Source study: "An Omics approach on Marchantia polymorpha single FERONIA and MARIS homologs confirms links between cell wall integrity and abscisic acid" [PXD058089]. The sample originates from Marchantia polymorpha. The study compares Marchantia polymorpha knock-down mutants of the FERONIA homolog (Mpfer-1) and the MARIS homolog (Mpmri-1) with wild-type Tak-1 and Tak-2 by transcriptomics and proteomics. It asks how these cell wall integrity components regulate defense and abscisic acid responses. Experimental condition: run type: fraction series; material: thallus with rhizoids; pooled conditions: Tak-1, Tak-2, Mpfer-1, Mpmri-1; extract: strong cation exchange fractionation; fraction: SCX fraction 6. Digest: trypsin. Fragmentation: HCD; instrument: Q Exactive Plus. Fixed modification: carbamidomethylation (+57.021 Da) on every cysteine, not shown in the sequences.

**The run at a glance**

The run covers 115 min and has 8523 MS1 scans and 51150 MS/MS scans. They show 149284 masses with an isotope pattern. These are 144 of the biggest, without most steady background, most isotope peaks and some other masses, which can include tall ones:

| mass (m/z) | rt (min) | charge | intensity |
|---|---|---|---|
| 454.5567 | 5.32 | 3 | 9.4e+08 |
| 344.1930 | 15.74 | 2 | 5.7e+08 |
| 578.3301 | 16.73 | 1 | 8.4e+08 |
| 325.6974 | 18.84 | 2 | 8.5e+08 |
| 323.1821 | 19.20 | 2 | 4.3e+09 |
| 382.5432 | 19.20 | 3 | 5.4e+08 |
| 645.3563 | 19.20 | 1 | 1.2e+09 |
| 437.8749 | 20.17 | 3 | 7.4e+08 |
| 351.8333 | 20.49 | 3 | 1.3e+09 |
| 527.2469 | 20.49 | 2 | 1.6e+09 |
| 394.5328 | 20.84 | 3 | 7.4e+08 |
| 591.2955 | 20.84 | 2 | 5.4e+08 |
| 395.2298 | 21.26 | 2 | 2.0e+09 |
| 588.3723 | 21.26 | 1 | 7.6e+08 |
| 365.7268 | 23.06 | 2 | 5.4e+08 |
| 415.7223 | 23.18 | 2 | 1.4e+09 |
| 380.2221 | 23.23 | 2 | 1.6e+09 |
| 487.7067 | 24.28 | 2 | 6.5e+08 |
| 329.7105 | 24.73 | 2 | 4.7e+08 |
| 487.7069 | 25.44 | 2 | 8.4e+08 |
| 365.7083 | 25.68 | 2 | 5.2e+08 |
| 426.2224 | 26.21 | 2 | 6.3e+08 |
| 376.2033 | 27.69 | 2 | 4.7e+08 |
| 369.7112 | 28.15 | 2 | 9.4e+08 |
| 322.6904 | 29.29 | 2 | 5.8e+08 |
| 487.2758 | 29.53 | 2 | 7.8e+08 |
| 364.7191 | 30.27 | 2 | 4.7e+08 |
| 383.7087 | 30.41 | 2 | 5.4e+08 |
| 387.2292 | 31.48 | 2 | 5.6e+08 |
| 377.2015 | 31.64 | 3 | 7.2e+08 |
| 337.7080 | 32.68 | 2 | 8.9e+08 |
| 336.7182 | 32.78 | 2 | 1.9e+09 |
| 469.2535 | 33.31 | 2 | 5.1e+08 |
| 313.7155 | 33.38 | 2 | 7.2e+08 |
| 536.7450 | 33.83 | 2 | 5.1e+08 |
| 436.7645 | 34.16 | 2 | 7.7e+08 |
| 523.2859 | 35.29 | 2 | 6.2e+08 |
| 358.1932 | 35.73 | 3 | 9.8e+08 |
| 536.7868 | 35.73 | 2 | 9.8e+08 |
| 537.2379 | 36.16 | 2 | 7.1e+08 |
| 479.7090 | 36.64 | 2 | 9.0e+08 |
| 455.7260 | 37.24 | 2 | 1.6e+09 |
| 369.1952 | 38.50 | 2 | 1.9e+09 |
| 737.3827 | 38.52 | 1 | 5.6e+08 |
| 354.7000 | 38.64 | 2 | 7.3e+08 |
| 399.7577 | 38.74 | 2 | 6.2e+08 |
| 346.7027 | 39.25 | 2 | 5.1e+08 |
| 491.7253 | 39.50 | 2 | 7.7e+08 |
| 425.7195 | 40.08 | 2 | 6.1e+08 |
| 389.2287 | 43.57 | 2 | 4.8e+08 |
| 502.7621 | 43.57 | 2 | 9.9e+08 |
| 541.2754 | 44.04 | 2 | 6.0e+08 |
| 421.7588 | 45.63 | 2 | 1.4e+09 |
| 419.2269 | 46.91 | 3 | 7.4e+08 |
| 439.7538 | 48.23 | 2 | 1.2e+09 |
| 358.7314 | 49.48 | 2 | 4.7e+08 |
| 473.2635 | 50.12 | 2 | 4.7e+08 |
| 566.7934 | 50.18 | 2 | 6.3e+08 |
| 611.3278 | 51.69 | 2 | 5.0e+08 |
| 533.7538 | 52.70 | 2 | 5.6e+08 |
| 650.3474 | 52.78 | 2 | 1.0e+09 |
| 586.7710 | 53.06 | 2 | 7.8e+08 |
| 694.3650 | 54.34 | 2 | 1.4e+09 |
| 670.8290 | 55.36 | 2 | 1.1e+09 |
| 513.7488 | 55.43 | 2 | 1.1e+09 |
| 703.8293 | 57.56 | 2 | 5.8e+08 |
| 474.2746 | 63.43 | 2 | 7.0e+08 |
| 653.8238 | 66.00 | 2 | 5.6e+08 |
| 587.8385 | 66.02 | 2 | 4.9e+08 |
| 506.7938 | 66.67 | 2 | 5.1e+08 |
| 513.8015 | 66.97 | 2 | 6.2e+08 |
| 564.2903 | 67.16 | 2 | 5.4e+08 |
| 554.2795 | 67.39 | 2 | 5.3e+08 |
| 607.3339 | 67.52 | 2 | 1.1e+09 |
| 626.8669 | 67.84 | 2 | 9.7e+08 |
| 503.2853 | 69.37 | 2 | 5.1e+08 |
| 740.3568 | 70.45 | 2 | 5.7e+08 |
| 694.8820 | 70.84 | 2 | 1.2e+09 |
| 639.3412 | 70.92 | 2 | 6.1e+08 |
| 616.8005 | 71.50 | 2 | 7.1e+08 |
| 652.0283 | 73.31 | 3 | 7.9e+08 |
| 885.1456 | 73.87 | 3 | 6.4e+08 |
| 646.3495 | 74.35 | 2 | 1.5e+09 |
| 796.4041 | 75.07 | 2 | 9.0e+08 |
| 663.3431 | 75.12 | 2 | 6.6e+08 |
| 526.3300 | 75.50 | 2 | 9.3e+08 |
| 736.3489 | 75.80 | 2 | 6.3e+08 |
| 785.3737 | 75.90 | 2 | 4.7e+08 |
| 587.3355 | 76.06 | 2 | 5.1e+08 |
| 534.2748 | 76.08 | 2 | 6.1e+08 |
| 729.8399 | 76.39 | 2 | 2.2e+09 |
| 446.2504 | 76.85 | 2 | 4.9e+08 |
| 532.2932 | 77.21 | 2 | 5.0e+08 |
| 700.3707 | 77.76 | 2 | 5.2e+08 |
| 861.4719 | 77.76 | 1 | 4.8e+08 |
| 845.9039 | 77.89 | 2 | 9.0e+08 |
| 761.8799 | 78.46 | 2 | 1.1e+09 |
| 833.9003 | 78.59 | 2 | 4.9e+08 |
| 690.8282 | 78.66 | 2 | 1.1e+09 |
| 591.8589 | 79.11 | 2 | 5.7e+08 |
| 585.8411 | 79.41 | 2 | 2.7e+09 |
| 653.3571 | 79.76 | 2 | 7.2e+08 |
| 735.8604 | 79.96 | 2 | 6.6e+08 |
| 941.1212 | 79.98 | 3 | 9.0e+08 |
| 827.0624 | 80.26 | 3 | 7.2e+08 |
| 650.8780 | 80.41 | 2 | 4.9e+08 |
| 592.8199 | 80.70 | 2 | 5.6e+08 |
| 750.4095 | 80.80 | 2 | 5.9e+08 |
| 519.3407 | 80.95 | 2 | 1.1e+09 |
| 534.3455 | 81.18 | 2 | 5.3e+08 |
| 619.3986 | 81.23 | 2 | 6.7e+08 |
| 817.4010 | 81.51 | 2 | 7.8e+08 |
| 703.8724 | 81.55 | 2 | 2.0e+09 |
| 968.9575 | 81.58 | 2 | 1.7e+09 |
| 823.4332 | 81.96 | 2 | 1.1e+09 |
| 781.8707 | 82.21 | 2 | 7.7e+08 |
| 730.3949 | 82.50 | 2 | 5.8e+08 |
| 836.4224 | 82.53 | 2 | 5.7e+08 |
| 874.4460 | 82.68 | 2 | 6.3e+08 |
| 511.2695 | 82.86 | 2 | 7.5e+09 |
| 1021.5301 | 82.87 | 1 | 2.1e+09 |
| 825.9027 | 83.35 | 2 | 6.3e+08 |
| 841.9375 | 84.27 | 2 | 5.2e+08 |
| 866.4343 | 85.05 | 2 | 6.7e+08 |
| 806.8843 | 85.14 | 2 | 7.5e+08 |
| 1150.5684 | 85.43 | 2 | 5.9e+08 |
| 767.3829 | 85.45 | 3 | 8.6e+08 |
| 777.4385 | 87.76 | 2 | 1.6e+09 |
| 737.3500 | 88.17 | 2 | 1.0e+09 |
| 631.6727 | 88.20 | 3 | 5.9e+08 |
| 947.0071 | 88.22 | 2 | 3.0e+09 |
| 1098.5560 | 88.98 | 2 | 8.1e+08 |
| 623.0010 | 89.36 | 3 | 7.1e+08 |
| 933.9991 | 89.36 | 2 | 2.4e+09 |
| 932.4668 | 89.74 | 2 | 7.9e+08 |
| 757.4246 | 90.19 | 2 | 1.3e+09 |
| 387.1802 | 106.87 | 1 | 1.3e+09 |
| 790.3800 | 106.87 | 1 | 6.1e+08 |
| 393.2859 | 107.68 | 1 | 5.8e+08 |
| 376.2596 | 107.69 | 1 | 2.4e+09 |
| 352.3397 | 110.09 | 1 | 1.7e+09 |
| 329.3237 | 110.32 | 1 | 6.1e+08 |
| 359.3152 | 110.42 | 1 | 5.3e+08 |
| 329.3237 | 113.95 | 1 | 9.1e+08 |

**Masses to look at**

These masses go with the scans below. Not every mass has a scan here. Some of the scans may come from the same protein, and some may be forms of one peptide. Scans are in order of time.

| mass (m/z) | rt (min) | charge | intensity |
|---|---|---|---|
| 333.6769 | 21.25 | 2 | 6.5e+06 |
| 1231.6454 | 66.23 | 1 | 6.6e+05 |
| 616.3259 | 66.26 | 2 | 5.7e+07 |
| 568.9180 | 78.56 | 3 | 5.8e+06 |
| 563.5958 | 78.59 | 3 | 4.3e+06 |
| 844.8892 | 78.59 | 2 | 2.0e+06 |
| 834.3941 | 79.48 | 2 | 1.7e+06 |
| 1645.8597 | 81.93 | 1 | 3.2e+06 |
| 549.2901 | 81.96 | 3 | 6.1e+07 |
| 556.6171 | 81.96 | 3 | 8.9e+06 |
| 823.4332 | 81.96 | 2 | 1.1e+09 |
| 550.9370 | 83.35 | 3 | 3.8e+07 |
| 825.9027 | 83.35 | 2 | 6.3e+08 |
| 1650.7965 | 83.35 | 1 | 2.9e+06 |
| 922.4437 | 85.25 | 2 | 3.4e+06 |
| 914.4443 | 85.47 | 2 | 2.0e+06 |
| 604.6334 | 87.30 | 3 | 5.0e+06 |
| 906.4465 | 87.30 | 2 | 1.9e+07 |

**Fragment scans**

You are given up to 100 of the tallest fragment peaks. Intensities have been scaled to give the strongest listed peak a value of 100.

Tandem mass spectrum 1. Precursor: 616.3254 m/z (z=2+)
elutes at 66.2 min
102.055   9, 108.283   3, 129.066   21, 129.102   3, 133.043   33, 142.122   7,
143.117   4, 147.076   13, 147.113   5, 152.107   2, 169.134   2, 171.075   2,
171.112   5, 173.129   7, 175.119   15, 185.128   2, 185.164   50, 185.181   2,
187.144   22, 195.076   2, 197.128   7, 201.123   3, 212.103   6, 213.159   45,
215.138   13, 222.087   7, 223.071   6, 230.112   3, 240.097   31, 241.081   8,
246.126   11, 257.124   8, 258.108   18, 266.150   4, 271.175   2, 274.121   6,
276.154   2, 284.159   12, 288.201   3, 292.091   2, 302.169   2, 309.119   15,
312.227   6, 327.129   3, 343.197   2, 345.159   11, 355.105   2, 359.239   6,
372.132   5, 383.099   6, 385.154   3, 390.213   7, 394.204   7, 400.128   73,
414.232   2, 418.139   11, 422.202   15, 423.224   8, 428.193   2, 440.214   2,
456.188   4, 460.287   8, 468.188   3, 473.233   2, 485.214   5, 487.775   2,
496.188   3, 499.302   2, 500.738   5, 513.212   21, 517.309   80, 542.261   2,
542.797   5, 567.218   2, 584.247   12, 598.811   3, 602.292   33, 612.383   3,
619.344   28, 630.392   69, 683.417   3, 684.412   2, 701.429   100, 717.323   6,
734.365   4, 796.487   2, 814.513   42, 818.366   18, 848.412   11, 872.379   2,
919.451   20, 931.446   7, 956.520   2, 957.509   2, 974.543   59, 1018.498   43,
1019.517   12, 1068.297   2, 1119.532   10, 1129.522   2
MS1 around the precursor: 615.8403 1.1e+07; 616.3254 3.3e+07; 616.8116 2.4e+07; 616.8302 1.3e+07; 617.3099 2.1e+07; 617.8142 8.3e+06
Fragment matches:
175.119 y1 +R
288.201 y2 +L
359.239 y3 +A
460.287 y4 +T
517.309 y5 +G
630.392 y6 +L
701.429 y7 +A
814.513 y8 +L
974.543 y9 +C
487.775 y9++
258.108 b2 +EQ
418.139 b3 +C
271.175 y2-NH3
499.302 y5-H2O
612.383 y6-H2O
683.417 y7-H2O
957.509 y9-NH3
542.797 y10-H2O++
240.097 b2-H2O
241.081 b2-NH3
400.128 b3-H2O
513.212 b4-H2O
584.247 b5-H2O
102.055 a1
230.112 a2
143.117 internal-LG-CO
171.112 internal-LG
185.128 internal-LA
246.126 internal-CL-CO
274.121 internal-CL
343.197 internal-ALGT
345.159 internal-CLA
133.043 Imm-C(cam)
Sequence: EQCLALGTALR [secure, 99%]
From: Photosystem I reaction center subunit II, chloroplastic (AXG93_3017s1420, A0A176WIF1)
Probable second peptide in the scan: ITSITDPDGWK (2+, m/z 616.81): y1 147.113, b2 215.138, b3 302.169, y3 390.213, y5 602.292, y6 717.323, y7 818.366, y8 931.446, y10 1119.532

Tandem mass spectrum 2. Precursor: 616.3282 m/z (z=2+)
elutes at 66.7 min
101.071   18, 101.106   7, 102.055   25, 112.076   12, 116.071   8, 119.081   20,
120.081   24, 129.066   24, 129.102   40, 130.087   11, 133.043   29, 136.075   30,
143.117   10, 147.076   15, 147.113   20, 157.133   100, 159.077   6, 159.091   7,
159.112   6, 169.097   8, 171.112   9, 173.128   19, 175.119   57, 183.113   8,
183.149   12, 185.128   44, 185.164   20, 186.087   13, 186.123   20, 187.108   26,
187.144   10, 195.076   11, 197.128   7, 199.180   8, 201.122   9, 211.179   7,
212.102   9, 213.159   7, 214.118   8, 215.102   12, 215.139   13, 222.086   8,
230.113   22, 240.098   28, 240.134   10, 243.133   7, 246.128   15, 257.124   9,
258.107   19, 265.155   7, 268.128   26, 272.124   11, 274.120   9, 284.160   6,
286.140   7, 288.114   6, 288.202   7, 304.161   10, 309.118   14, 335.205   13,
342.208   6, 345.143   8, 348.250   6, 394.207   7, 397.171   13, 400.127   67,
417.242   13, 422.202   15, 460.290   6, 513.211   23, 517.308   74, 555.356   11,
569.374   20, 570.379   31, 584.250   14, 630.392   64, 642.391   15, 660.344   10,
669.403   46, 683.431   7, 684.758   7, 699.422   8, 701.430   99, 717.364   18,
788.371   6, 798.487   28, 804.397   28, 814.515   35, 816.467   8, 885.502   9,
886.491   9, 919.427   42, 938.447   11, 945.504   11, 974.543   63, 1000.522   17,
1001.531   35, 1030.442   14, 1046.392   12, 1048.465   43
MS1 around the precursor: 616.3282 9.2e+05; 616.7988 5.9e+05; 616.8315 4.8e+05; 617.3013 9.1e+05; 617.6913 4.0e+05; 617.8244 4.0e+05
The same precursor as scan 1. Shared peaks include that scan's y1, y2, y4, y5, y6, y7, y8 and y9.
Fragment matches:
175.119 y1 +R
288.202 y2 +L
460.290 y4 +TA
517.308 y5 +G
630.392 y6 +L
701.430 y7 +A
814.515 y8 +L
974.543 y9 +C
258.107 b2 +EQ
240.098 b2-H2O
400.127 b3-H2O
513.211 b4-H2O
584.250 b5-H2O
102.055 a1
230.113 a2
101.071 Imm-Q
133.043 Imm-C(cam)
Sequence: EQCLALGTALR [secure, 99%]
From: Photosystem I reaction center subunit II, chloroplastic (AXG93_3017s1420, A0A176WIF1)

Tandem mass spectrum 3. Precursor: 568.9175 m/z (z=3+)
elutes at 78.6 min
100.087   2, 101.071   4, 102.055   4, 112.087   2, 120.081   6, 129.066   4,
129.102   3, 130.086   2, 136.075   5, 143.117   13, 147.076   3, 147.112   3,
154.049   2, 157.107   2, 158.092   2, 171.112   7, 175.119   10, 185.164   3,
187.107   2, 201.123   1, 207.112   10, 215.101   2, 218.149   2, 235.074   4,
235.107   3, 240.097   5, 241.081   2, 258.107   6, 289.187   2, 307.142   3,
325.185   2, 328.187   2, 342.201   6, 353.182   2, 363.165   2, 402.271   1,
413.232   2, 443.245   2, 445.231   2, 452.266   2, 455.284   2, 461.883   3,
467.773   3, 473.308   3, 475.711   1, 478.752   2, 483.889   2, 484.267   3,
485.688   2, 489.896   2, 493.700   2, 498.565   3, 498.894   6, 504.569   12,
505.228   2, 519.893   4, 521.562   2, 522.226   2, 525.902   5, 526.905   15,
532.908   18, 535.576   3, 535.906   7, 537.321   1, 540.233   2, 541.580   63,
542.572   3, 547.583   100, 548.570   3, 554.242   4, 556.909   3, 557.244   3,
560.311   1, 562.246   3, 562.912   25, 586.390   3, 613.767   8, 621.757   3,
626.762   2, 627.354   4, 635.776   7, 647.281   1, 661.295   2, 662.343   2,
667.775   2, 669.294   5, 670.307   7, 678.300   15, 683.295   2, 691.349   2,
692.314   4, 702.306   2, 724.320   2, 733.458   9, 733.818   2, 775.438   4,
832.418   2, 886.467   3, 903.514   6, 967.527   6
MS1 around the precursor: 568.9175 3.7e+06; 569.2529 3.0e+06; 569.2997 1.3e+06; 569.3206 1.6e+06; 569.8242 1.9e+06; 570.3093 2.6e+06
Fragment matches:
175.119 y1 +R
691.349 y7
445.231 y9++ +PT
667.775 y12++ +FE[Cation:Ca]M
724.320 y13++ +I
525.902 y14+++ +Q
258.107 b2 +EQ
157.107 y1-H2O
158.092 y1-NH3
627.354 y7-CH4SO
413.232 y9-CH4SO++
635.776 y12-CH4SO++
240.097 b2-H2O
241.081 b2-NH3
353.182 b3-H2O
102.055 a1
547.583 parent-CH4SO+++
562.912 parent-H2O+++
101.071 Imm-Q
112.087 Imm-R-NH3
120.081 Imm-F
Sequence: EQIFEMPTGGAAIM[Oxidation]R plus a calcium ion in place of two protons (+37.947 Da), site not determined [outside chance, 25%]
From: Photosystem I reaction center subunit II, chloroplastic (AXG93_3017s1420, A0A176WIF1), if the peptide is right

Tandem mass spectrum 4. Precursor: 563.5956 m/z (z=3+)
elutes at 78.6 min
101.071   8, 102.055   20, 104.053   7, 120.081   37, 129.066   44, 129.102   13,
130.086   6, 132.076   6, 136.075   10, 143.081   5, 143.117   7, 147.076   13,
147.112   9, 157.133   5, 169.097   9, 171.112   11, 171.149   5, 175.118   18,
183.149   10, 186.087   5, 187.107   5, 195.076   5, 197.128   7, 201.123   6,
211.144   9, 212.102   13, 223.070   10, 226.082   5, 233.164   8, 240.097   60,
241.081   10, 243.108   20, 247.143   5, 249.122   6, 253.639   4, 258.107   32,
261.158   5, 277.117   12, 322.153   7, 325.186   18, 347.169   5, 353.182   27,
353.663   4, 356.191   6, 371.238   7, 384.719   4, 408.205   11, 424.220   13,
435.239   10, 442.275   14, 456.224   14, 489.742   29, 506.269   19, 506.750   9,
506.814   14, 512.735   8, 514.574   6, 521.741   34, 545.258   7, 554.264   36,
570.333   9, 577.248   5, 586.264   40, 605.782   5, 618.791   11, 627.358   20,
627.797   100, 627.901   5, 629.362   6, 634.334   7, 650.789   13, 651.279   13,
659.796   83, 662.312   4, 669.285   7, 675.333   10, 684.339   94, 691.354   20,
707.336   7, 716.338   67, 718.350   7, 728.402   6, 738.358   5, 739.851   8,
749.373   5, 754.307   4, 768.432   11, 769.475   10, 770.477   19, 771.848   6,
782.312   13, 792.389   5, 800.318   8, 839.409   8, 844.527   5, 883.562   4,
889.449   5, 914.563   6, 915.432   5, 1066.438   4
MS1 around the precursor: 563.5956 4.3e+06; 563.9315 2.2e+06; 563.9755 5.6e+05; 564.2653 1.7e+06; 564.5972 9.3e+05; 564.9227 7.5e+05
Fragment matches:
175.118 y1 +R
322.153 y2 +M[Oxidation]
435.239 y3 +I
506.269 y4 +A
253.639 y4++
634.334 y6 +GA
691.354 y7 +G
792.389 y8 +T
889.449 y9 +P
586.264 y11++ +E[Cation:Na]M
659.796 y12++ +F
716.338 y13++ +I
258.107 b2 +EQ
669.285 b5 +IFE[Cation:Na]
800.318 b6 +M
371.238 y3-CH4SO
442.275 y4-CH4SO
570.333 y6-CH4SO
627.358 y7-CH4SO
728.402 y8-CH4SO
554.264 y11-CH4SO++
577.248 y11-H2O++
627.797 y12-CH4SO++
650.789 y12-H2O++
684.339 y13-CH4SO++
707.336 y13-H2O++
771.848 y14-NH3++
240.097 b2-H2O
241.081 b2-NH3
353.182 b3-H2O
651.279 b5-H2O
782.312 b6-H2O
102.055 a1
186.087 internal-GGA
101.071 Imm-Q
104.053 Imm-M
120.081 Imm-F
Sequence: EQIFEMPTGGAAIM[Oxidation]R and a sodium ion in place of a proton (+21.982 Da), position not fixed by the fragments [probable, 90%]
From: Photosystem I reaction center subunit II, chloroplastic (AXG93_3017s1420, A0A176WIF1)

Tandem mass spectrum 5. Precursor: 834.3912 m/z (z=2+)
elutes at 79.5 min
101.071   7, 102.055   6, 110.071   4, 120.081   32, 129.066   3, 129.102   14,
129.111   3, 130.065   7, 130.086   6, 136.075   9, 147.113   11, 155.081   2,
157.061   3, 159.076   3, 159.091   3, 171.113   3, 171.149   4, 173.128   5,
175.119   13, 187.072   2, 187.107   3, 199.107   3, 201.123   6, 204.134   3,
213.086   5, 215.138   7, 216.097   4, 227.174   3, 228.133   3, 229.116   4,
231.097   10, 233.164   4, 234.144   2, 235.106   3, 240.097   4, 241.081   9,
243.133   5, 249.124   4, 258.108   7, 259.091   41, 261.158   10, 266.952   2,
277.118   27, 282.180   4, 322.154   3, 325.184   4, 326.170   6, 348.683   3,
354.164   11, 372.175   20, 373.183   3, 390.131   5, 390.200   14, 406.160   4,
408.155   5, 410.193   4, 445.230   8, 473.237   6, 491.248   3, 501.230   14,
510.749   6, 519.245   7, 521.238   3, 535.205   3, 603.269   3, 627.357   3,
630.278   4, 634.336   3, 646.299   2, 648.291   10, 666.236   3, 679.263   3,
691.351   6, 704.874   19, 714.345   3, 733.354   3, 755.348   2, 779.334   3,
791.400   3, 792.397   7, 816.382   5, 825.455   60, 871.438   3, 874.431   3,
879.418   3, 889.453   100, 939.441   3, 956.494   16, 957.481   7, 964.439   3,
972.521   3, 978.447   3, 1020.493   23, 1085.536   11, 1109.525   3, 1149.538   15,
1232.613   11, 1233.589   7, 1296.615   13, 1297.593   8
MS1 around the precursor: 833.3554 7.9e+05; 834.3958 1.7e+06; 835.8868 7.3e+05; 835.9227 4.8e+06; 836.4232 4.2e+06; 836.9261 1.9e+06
Against scan 4, the neutral mass is about 21.00 Da lighter. The peaks in common include that scan's y1, y2, y6, y7, y8 and y9. Moved by the same mass: scan 4's b5 to 648.291, b6 to 779.334.
Fragment matches:
175.119 y1 +R
322.154 y2 +M[Oxidation]
634.336 y6
691.351 y7 +G
792.397 y8 +T
889.453 y9 +P
445.230 y9++
1020.493 y10 +M
510.749 y10++
1149.538 y11 +E
1296.615 y12 +F
259.091 b2 +EQ[Deamidated]
372.175 b3 +I
519.245 b4 +F
648.291 b5 +E
779.334 b6 +M
627.357 y7-CH4SO
825.455 y9-CH4SO
871.438 y9-H2O
956.494 y10-CH4SO
1085.536 y11-CH4SO
1232.613 y12-CH4SO
241.081 b2-H2O
354.164 b3-H2O
501.230 b4-H2O
630.278 b5-H2O
102.055 a1
231.097 a2
491.248 a4
101.071 internal-GA-CO
129.066 internal-GA
159.076 internal-TG
171.113 internal-PT-CO
199.107 internal-PT
215.138 internal-Q[Deamidated]I-CO
216.097 internal-TGG
233.164 internal-IF-CO
243.133 internal-Q[Deamidated]I
249.124 internal-FE-CO
261.158 internal-IF
277.118 internal-FE
390.200 internal-Q[Deamidated]IF
408.155 internal-FEM
120.081 Imm-F
Sequence: EQ[Deamidated]IFEMPTGGAAIM[Oxidation]R [probable, 95%]
From: Photosystem I reaction center subunit II, chloroplastic (AXG93_3017s1420, A0A176WIF1)

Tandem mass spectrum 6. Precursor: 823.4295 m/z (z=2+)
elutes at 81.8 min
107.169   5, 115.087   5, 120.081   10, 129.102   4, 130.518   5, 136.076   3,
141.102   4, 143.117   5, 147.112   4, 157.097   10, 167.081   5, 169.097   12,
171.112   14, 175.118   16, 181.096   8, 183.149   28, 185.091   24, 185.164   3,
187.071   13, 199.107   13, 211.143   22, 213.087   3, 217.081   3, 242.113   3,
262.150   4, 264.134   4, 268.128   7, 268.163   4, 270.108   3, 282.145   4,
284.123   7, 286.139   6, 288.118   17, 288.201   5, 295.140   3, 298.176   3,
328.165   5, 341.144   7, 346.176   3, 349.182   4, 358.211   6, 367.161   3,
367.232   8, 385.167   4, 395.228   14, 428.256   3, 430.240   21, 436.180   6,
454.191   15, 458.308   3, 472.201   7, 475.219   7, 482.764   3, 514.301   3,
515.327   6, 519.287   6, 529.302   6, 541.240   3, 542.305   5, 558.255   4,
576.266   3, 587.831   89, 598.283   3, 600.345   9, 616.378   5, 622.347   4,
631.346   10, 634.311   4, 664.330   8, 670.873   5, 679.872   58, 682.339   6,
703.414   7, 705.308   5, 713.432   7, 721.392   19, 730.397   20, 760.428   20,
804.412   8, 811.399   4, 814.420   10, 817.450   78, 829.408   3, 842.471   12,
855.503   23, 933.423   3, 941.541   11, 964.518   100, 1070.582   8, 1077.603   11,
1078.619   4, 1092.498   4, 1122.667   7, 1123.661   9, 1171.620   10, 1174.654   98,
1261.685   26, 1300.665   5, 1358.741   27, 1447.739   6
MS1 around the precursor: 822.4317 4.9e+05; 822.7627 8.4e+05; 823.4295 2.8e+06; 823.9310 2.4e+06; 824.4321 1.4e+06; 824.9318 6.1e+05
Fragment matches:
175.118 y1 +R
288.201 y2 +L
458.308 y4 +GL
515.327 y5 +G
616.378 y6 +T
703.414 y7 +S
760.428 y8 +G
817.450 y9 +G
964.518 y10 +F
482.764 y10++
1077.603 y11 +I
1174.654 y12 +P
587.831 y12++
1261.685 y13 +S
631.346 y13++
1358.741 y14 +P
679.872 y14++
730.397 y15++ +T
187.071 b2 +AD
288.118 b3 +T
385.167 b4 +P
472.201 b5 +S
682.339 b7 +PI
829.408 b8 +F
622.347 y13-H2O++
670.873 y14-H2O++
721.392 y15-H2O++
270.108 b3-H2O
367.161 b4-H2O
454.191 b5-H2O
664.330 b7-H2O
811.399 b8-H2O
814.420 parent-H2O++
143.117 internal-GL-CO
157.097 internal-PS-CO
167.081 internal-PS-H2O
171.112 internal-GL
181.096 internal-TP-H2O
183.149 internal-PI-CO
185.091 internal-PS
199.107 internal-TP
211.143 internal-PI
217.081 internal-DT
264.134 internal-PSP-H2O
268.128 internal-TPS-H2O
282.145 internal-PSP
286.139 internal-TPS
298.176 internal-SPI
358.211 internal-PIF
395.228 internal-PSPI
120.081 Imm-F
Sequence: ADTPSPIFGGSTGGLLR [secure, 99%]
From: Photosystem I reaction center subunit II, chloroplastic (AXG93_3017s1420, A0A176WIF1)

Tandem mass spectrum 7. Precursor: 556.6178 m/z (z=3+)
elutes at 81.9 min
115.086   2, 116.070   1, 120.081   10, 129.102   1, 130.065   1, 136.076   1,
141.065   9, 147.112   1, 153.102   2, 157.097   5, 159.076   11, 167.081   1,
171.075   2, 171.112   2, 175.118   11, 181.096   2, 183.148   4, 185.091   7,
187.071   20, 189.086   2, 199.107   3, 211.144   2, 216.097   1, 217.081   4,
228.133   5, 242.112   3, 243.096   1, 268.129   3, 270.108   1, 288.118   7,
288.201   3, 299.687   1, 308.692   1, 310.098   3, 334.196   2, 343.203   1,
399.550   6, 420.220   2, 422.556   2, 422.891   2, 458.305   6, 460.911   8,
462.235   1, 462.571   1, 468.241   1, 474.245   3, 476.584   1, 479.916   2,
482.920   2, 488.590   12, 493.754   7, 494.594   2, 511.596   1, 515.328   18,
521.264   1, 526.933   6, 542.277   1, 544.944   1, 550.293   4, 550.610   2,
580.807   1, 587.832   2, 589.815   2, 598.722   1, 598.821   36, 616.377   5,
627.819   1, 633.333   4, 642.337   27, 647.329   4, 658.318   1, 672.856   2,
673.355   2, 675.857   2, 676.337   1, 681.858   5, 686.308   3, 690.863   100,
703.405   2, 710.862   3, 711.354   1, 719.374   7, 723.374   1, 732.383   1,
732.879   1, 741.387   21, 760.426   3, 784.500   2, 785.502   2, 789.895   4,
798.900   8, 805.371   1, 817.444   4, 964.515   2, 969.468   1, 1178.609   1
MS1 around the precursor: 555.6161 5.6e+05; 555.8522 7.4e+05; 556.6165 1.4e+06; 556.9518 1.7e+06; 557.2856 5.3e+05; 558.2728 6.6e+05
Fragment matches: -
Sequence: no reliable match

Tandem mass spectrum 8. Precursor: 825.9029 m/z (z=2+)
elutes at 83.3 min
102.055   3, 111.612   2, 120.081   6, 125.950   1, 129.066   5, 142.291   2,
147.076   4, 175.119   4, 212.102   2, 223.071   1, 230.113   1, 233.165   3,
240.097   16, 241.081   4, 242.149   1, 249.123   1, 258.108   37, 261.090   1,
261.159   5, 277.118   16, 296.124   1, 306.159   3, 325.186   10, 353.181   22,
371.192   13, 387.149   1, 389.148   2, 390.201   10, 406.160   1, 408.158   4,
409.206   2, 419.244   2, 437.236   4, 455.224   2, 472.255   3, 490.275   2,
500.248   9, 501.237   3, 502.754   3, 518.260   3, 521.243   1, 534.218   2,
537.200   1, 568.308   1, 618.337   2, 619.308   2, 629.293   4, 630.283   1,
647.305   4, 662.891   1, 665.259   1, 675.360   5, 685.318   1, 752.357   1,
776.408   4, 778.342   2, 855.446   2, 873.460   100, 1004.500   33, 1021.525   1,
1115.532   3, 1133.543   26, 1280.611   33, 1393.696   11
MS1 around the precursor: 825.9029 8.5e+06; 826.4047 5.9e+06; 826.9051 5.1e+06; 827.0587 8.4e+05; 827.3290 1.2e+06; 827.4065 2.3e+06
Fragment matches:
175.119 y1 +R
306.159 y2 +M
419.244 y3 +I
490.275 y4 +A
618.337 y6 +GA
675.360 y7 +G
776.408 y8 +T
873.460 y9 +P
437.236 y9++
1004.500 y10 +M
502.754 y10++
1133.543 y11 +E
1280.611 y12 +F
1393.696 y13 +I
258.108 b2 +EQ
371.192 b3 +I
518.260 b4 +F
647.305 b5 +E
778.342 b6 +M
855.446 y9-H2O
1115.532 y11-H2O
240.097 b2-H2O
241.081 b2-NH3
353.181 b3-H2O
500.248 b4-H2O
501.237 b4-NH3
629.293 b5-H2O
102.055 a1
230.113 a2
619.308 a5
129.066 internal-GA
233.165 internal-IF-CO
242.149 internal-QI
249.123 internal-FE-CO
261.090 internal-EM
261.159 internal-IF
277.118 internal-FE
390.201 internal-IFE
408.158 internal-FEM
455.224 internal-PTGGAA
521.243 internal-IFEM
120.081 Imm-F
Sequence: EQIFEMPTGGAAIMR [secure, 99%]
From: Photosystem I reaction center subunit II, chloroplastic (AXG93_3017s1420, A0A176WIF1)

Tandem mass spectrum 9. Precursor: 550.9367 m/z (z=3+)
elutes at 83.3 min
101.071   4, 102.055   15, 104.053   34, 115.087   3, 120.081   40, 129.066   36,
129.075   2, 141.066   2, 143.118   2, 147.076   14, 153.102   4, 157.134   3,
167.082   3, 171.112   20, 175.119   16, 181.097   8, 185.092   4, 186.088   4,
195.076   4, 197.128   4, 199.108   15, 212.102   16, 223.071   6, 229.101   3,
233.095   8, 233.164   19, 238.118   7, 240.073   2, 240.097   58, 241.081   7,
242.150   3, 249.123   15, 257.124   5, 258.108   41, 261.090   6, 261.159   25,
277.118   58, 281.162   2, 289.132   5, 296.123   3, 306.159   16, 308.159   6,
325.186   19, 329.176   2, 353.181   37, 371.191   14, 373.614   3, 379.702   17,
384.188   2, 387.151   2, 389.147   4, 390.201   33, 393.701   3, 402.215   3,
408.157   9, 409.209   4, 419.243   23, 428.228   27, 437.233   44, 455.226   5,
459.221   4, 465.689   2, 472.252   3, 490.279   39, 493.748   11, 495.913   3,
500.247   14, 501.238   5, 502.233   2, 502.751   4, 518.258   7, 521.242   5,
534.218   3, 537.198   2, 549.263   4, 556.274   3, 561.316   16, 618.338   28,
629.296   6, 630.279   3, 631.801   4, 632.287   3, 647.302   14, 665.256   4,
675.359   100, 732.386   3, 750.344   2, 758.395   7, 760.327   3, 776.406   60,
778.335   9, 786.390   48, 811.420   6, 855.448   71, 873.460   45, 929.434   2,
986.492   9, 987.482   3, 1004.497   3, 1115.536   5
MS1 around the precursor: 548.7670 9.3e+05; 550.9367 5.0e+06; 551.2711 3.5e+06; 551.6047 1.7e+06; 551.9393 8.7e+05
Same neutral mass as scan 8, in a different charge state and at about the same time. Shared peaks include that scan's y4, y6, y7, y8, y9, y9++, y10 and y10++.
Fragment matches:
175.119 y1 +R
306.159 y2 +M
419.243 y3 +I
490.279 y4 +A
561.316 y5 +A
281.162 y5++
618.338 y6 +G
675.359 y7 +G
776.406 y8 +T
873.460 y9 +P
437.233 y9++
1004.497 y10 +M
502.751 y10++
258.108 b2 +EQ
371.191 b3 +I
518.258 b4 +F
647.302 b5 +E
778.335 b6 +M
289.132 y2-NH3
402.215 y3-NH3
758.395 y8-H2O
379.702 y8-H2O++
855.448 y9-H2O
428.228 y9-H2O++
986.492 y10-H2O
493.748 y10-H2O++
1115.536 y11-H2O
631.801 y12-H2O++
240.097 b2-H2O
241.081 b2-NH3
353.181 b3-H2O
500.247 b4-H2O
501.238 b4-NH3
629.296 b5-H2O
630.279 b5-NH3
760.327 b6-H2O
102.055 a1
750.344 a6
129.066 internal-GA
171.112 internal-PT-CO
181.097 internal-PT-H2O
186.088 internal-GGA
199.108 internal-PT
229.101 internal-MP
233.095 internal-EM-CO
233.164 internal-IF-CO
242.150 internal-QI
249.123 internal-FE-CO
257.124 internal-GGAA
261.090 internal-EM
261.159 internal-IF
277.118 internal-FE
384.188 internal-PTGGA
390.201 internal-IFE
408.157 internal-FEM
455.226 internal-PTGGAA
521.242 internal-IFEM
101.071 Imm-Q
104.053 Imm-M
120.081 Imm-F
Sequence: EQIFEMPTGGAAIMR [secure, 99%]
From: Photosystem I reaction center subunit II, chloroplastic (AXG93_3017s1420, A0A176WIF1)

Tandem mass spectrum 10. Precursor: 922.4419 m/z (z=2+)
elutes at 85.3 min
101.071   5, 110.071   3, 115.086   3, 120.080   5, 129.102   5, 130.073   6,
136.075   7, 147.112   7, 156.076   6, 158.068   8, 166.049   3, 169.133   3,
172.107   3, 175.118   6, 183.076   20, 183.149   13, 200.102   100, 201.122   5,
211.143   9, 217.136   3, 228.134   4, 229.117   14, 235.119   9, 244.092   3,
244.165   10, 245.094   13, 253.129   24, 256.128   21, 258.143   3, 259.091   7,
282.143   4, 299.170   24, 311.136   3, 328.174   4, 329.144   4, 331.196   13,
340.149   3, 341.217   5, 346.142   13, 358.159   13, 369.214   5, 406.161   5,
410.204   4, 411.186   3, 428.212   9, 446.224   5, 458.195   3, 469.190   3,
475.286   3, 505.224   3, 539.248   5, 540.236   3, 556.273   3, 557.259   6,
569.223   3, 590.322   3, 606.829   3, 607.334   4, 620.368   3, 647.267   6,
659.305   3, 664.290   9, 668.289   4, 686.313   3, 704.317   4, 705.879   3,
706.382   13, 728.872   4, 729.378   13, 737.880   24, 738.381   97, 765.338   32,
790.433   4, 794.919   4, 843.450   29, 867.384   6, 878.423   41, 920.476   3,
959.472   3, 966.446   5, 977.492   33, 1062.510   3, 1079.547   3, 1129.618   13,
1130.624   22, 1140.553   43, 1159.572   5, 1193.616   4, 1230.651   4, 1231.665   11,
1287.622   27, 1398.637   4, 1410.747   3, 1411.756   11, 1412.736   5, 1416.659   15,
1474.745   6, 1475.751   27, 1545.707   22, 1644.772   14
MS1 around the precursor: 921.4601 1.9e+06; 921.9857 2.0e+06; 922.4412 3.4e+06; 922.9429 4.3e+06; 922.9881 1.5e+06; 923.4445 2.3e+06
Fragment matches:
147.112 y1 +K
244.165 y2 +P
331.196 y3 +S
446.224 y4 +D
664.290 y5 +W[Dioxidation]
765.338 y6 +T
878.423 y7 +I
977.492 y8 +V
1140.553 y9 +Y
1287.622 y10 +F
1416.659 y11 +E
1545.707 y12 +E
1644.772 y13 +V
200.102 b2 +AQ
299.170 b3 +V
428.212 b4 +E
557.259 b5 +E
704.317 b6 +F
867.384 b7 +Y
966.446 b8 +V
129.102 y1-H2O
647.267 y5-NH3
959.472 y8-H2O
183.076 b2-NH3
282.143 b3-NH3
410.204 b4-H2O
411.186 b4-NH3
539.248 b5-H2O
686.313 b6-H2O
1062.510 b9-NH3
172.107 a2
201.122 internal-VE-CO
228.134 internal-QV
229.117 internal-VE
259.091 internal-EE
311.136 internal-FY
340.149 internal-VEE-H2O
358.159 internal-VEE
406.161 internal-EEF
505.224 internal-VEEF
569.223 internal-EEFY
101.071 Imm-Q
120.080 Imm-F
136.075 Imm-Y
Sequence: AQVEEFYVITW[Dioxidation]DSPK [probable, 90%]
From: Photosystem I reaction center subunit II, chloroplastic (AXG93_3017s1420, A0A176WIF1)

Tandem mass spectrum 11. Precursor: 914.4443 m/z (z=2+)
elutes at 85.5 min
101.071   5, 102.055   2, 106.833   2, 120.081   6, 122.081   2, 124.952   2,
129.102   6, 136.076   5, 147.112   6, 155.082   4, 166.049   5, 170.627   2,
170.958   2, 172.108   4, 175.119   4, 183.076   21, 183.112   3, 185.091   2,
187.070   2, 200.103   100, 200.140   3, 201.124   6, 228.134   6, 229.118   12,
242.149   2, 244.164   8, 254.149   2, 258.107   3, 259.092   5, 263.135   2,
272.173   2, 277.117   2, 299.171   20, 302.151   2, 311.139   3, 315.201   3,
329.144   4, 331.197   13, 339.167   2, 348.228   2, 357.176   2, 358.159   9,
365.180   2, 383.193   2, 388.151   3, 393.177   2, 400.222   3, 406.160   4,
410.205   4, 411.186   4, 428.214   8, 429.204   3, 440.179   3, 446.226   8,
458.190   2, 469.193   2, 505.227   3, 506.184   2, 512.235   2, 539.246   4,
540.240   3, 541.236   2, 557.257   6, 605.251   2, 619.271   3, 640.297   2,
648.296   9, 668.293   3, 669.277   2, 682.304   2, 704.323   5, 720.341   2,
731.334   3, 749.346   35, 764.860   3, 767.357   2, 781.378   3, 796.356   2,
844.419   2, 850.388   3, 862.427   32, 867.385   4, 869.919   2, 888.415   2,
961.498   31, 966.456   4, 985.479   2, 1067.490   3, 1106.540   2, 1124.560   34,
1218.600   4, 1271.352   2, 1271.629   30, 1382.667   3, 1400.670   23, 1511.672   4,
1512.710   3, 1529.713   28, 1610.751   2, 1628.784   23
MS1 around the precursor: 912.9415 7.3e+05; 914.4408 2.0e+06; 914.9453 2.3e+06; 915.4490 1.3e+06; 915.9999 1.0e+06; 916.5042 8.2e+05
Relative to scan 10, this peptide measures about 16.00 Da lighter. Shared peaks include that scan's b5, b6, b7, b8, y1, y2, y3 and y4. Moved by the same mass: scan 10's y5 to 648.296, y6 to 749.346, y7 to 862.427, y8 to 961.498, y9 to 1124.560.
Fragment matches:
147.112 y1 +K
244.164 y2 +P
331.197 y3 +S
446.226 y4 +D
648.296 y5 +W[Oxidation]
749.346 y6 +T
862.427 y7 +I
961.498 y8 +V
1124.560 y9 +Y
1271.629 y10 +F
1400.670 y11 +E
1529.713 y12 +E
1628.784 y13 +V
200.103 b2 +AQ
299.171 b3 +V
428.214 b4 +E
557.257 b5 +E
704.323 b6 +F
867.385 b7 +Y
966.456 b8 +V
1382.667 b11 +ITW[Oxidation]
129.102 y1-H2O
731.334 y6-H2O
844.419 y7-H2O
1106.540 y9-H2O
869.919 y14-H2O++
183.076 b2-NH3
410.205 b4-H2O
411.186 b4-NH3
539.246 b5-H2O
172.108 a2
185.091 internal-SP
200.140 internal-QV-CO
201.124 internal-VE-CO
228.134 internal-QV
229.118 internal-VE
259.092 internal-EE
277.117 internal-EF
311.139 internal-FY
339.167 internal-QVE-H2O
357.176 internal-QVE
358.159 internal-VEE
388.151 internal-EEF-H2O
406.160 internal-EEF
440.179 internal-EFY
505.227 internal-VEEF
506.184 internal-TW[Oxidation]DS
101.071 Imm-Q
102.055 Imm-E
120.081 Imm-F
136.076 Imm-Y
Sequence: AQVEEFYVITW[Oxidation]DSPK [probable, 90%]
From: Photosystem I reaction center subunit II, chloroplastic (AXG93_3017s1420, A0A176WIF1)

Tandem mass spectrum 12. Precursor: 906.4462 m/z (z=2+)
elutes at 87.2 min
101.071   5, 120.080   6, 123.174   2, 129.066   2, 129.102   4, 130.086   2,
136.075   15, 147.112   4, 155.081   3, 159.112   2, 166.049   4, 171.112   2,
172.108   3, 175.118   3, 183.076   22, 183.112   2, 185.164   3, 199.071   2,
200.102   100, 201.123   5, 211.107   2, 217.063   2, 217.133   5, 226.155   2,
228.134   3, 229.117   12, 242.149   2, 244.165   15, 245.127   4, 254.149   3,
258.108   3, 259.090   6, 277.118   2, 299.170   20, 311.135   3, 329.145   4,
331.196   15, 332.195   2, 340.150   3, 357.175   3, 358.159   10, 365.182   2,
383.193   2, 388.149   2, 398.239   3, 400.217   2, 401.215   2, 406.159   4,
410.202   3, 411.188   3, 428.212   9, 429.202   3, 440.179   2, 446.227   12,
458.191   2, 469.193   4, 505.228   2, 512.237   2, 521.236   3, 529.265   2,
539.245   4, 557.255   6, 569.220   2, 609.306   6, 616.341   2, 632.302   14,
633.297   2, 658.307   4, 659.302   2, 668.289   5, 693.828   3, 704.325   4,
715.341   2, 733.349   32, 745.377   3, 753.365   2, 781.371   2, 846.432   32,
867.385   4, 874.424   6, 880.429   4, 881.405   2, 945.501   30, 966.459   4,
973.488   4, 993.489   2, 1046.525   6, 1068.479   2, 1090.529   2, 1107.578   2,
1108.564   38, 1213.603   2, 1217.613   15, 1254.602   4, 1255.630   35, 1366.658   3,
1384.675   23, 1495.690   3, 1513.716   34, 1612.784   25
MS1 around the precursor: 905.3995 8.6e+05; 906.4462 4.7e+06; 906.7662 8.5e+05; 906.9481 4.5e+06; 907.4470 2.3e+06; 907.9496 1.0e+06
Against scan 11, the neutral mass is about 16.00 Da lighter. Recurring here: that scan's b5, b6, b7, b8, y1, y2, y3 and y4. Moved by the same mass: that scan's b11 to 1366.658, y5 to 632.302, y6 to 733.349, y7 to 846.432, y8 to 945.501.
Fragment matches:
147.112 y1 +K
244.165 y2 +P
331.196 y3 +S
446.227 y4 +D
632.302 y5 +W
733.349 y6 +T
846.432 y7 +I
945.501 y8 +V
1108.564 y9 +Y
1255.630 y10 +F
1384.675 y11 +E
1513.716 y12 +E
1612.784 y13 +V
200.102 b2 +AQ
299.170 b3 +V
428.212 b4 +E
557.255 b5 +E
704.325 b6 +F
867.385 b7 +Y
966.459 b8 +V
1366.658 b11 +ITW
129.102 y1-H2O
130.086 y1-NH3
226.155 y2-H2O
715.341 y6-H2O
183.076 b2-NH3
410.202 b4-H2O
411.188 b4-NH3
539.245 b5-H2O
172.108 a2
400.217 a4
201.123 internal-VE-CO
211.107 internal-VE-H2O
228.134 internal-QV
229.117 internal-VE
259.090 internal-EE
277.118 internal-EF
340.150 internal-VEE-H2O
357.175 internal-QVE
358.159 internal-VEE
388.149 internal-EEF-H2O
401.215 internal-ITW
406.159 internal-EEF
440.179 internal-EFY
505.228 internal-VEEF
569.220 internal-EEFY
101.071 Imm-Q
120.080 Imm-F
136.075 Imm-Y
Sequence: AQVEEFYVITWDSPK [secure, 99%]
From: Photosystem I reaction center subunit II, chloroplastic (AXG93_3017s1420, A0A176WIF1)

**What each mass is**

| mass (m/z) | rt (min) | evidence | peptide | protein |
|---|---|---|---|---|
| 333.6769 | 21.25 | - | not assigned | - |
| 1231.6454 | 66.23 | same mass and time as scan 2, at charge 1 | EQCLALGTALR | Photosystem I reaction center subunit II, chloroplastic (A0A176WIF1) |
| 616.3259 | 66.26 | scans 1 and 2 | EQCLALGTALR | Photosystem I reaction center subunit II, chloroplastic (A0A176WIF1) |
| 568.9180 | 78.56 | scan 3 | EQIFEMPTGGAAIM[Oxidation]R and a calcium ion in place of two protons (+37.947 Da), position not fixed by the fragments (only a guess) | Photosystem I reaction center subunit II, chloroplastic (A0A176WIF1), if the peptide is right |
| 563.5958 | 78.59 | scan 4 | EQIFEMPTGGAAIM[Oxidation]R with a sodium ion in place of a proton (+21.982 Da); the site is not settled | Photosystem I reaction center subunit II, chloroplastic (A0A176WIF1) |
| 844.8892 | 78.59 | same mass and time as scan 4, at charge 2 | EQIFEMPTGGAAIM[Oxidation]R and a sodium ion in place of a proton (+21.982 Da), position not fixed by the fragments | Photosystem I reaction center subunit II, chloroplastic (A0A176WIF1) |
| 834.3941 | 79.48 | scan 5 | EQ[Deamidated]IFEMPTGGAAIM[Oxidation]R | Photosystem I reaction center subunit II, chloroplastic (A0A176WIF1) |
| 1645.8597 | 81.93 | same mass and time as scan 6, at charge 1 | ADTPSPIFGGSTGGLLR | Photosystem I reaction center subunit II, chloroplastic (A0A176WIF1) |
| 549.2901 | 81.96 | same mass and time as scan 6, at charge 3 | ADTPSPIFGGSTGGLLR | Photosystem I reaction center subunit II, chloroplastic (A0A176WIF1) |
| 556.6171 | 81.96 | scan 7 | not assigned | - |
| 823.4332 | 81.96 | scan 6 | ADTPSPIFGGSTGGLLR | Photosystem I reaction center subunit II, chloroplastic (A0A176WIF1) |
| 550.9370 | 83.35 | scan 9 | EQIFEMPTGGAAIMR | Photosystem I reaction center subunit II, chloroplastic (A0A176WIF1) |
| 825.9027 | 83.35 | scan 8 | EQIFEMPTGGAAIMR | Photosystem I reaction center subunit II, chloroplastic (A0A176WIF1) |
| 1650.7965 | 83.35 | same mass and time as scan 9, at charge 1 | EQIFEMPTGGAAIMR | Photosystem I reaction center subunit II, chloroplastic (A0A176WIF1) |
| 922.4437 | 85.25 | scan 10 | AQVEEFYVITW[Dioxidation]DSPK | Photosystem I reaction center subunit II, chloroplastic (A0A176WIF1) |
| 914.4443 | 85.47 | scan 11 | AQVEEFYVITW[Oxidation]DSPK | Photosystem I reaction center subunit II, chloroplastic (A0A176WIF1) |
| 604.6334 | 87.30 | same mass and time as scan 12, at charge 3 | AQVEEFYVITWDSPK | Photosystem I reaction center subunit II, chloroplastic (A0A176WIF1) |
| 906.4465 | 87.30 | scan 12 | AQVEEFYVITWDSPK | Photosystem I reaction center subunit II, chloroplastic (A0A176WIF1) |

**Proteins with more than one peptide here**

- Scans 1, 2, 4, 5, 6, 8, 9, 10, 11 and 12: 4 peptides of Photosystem I reaction center subunit II, chloroplastic (AXG93_3017s1420, A0A176WIF1). These scans cover residues 81-97, 99-128 and 140-150 of its 226 residues. Scan 3 may belong here too.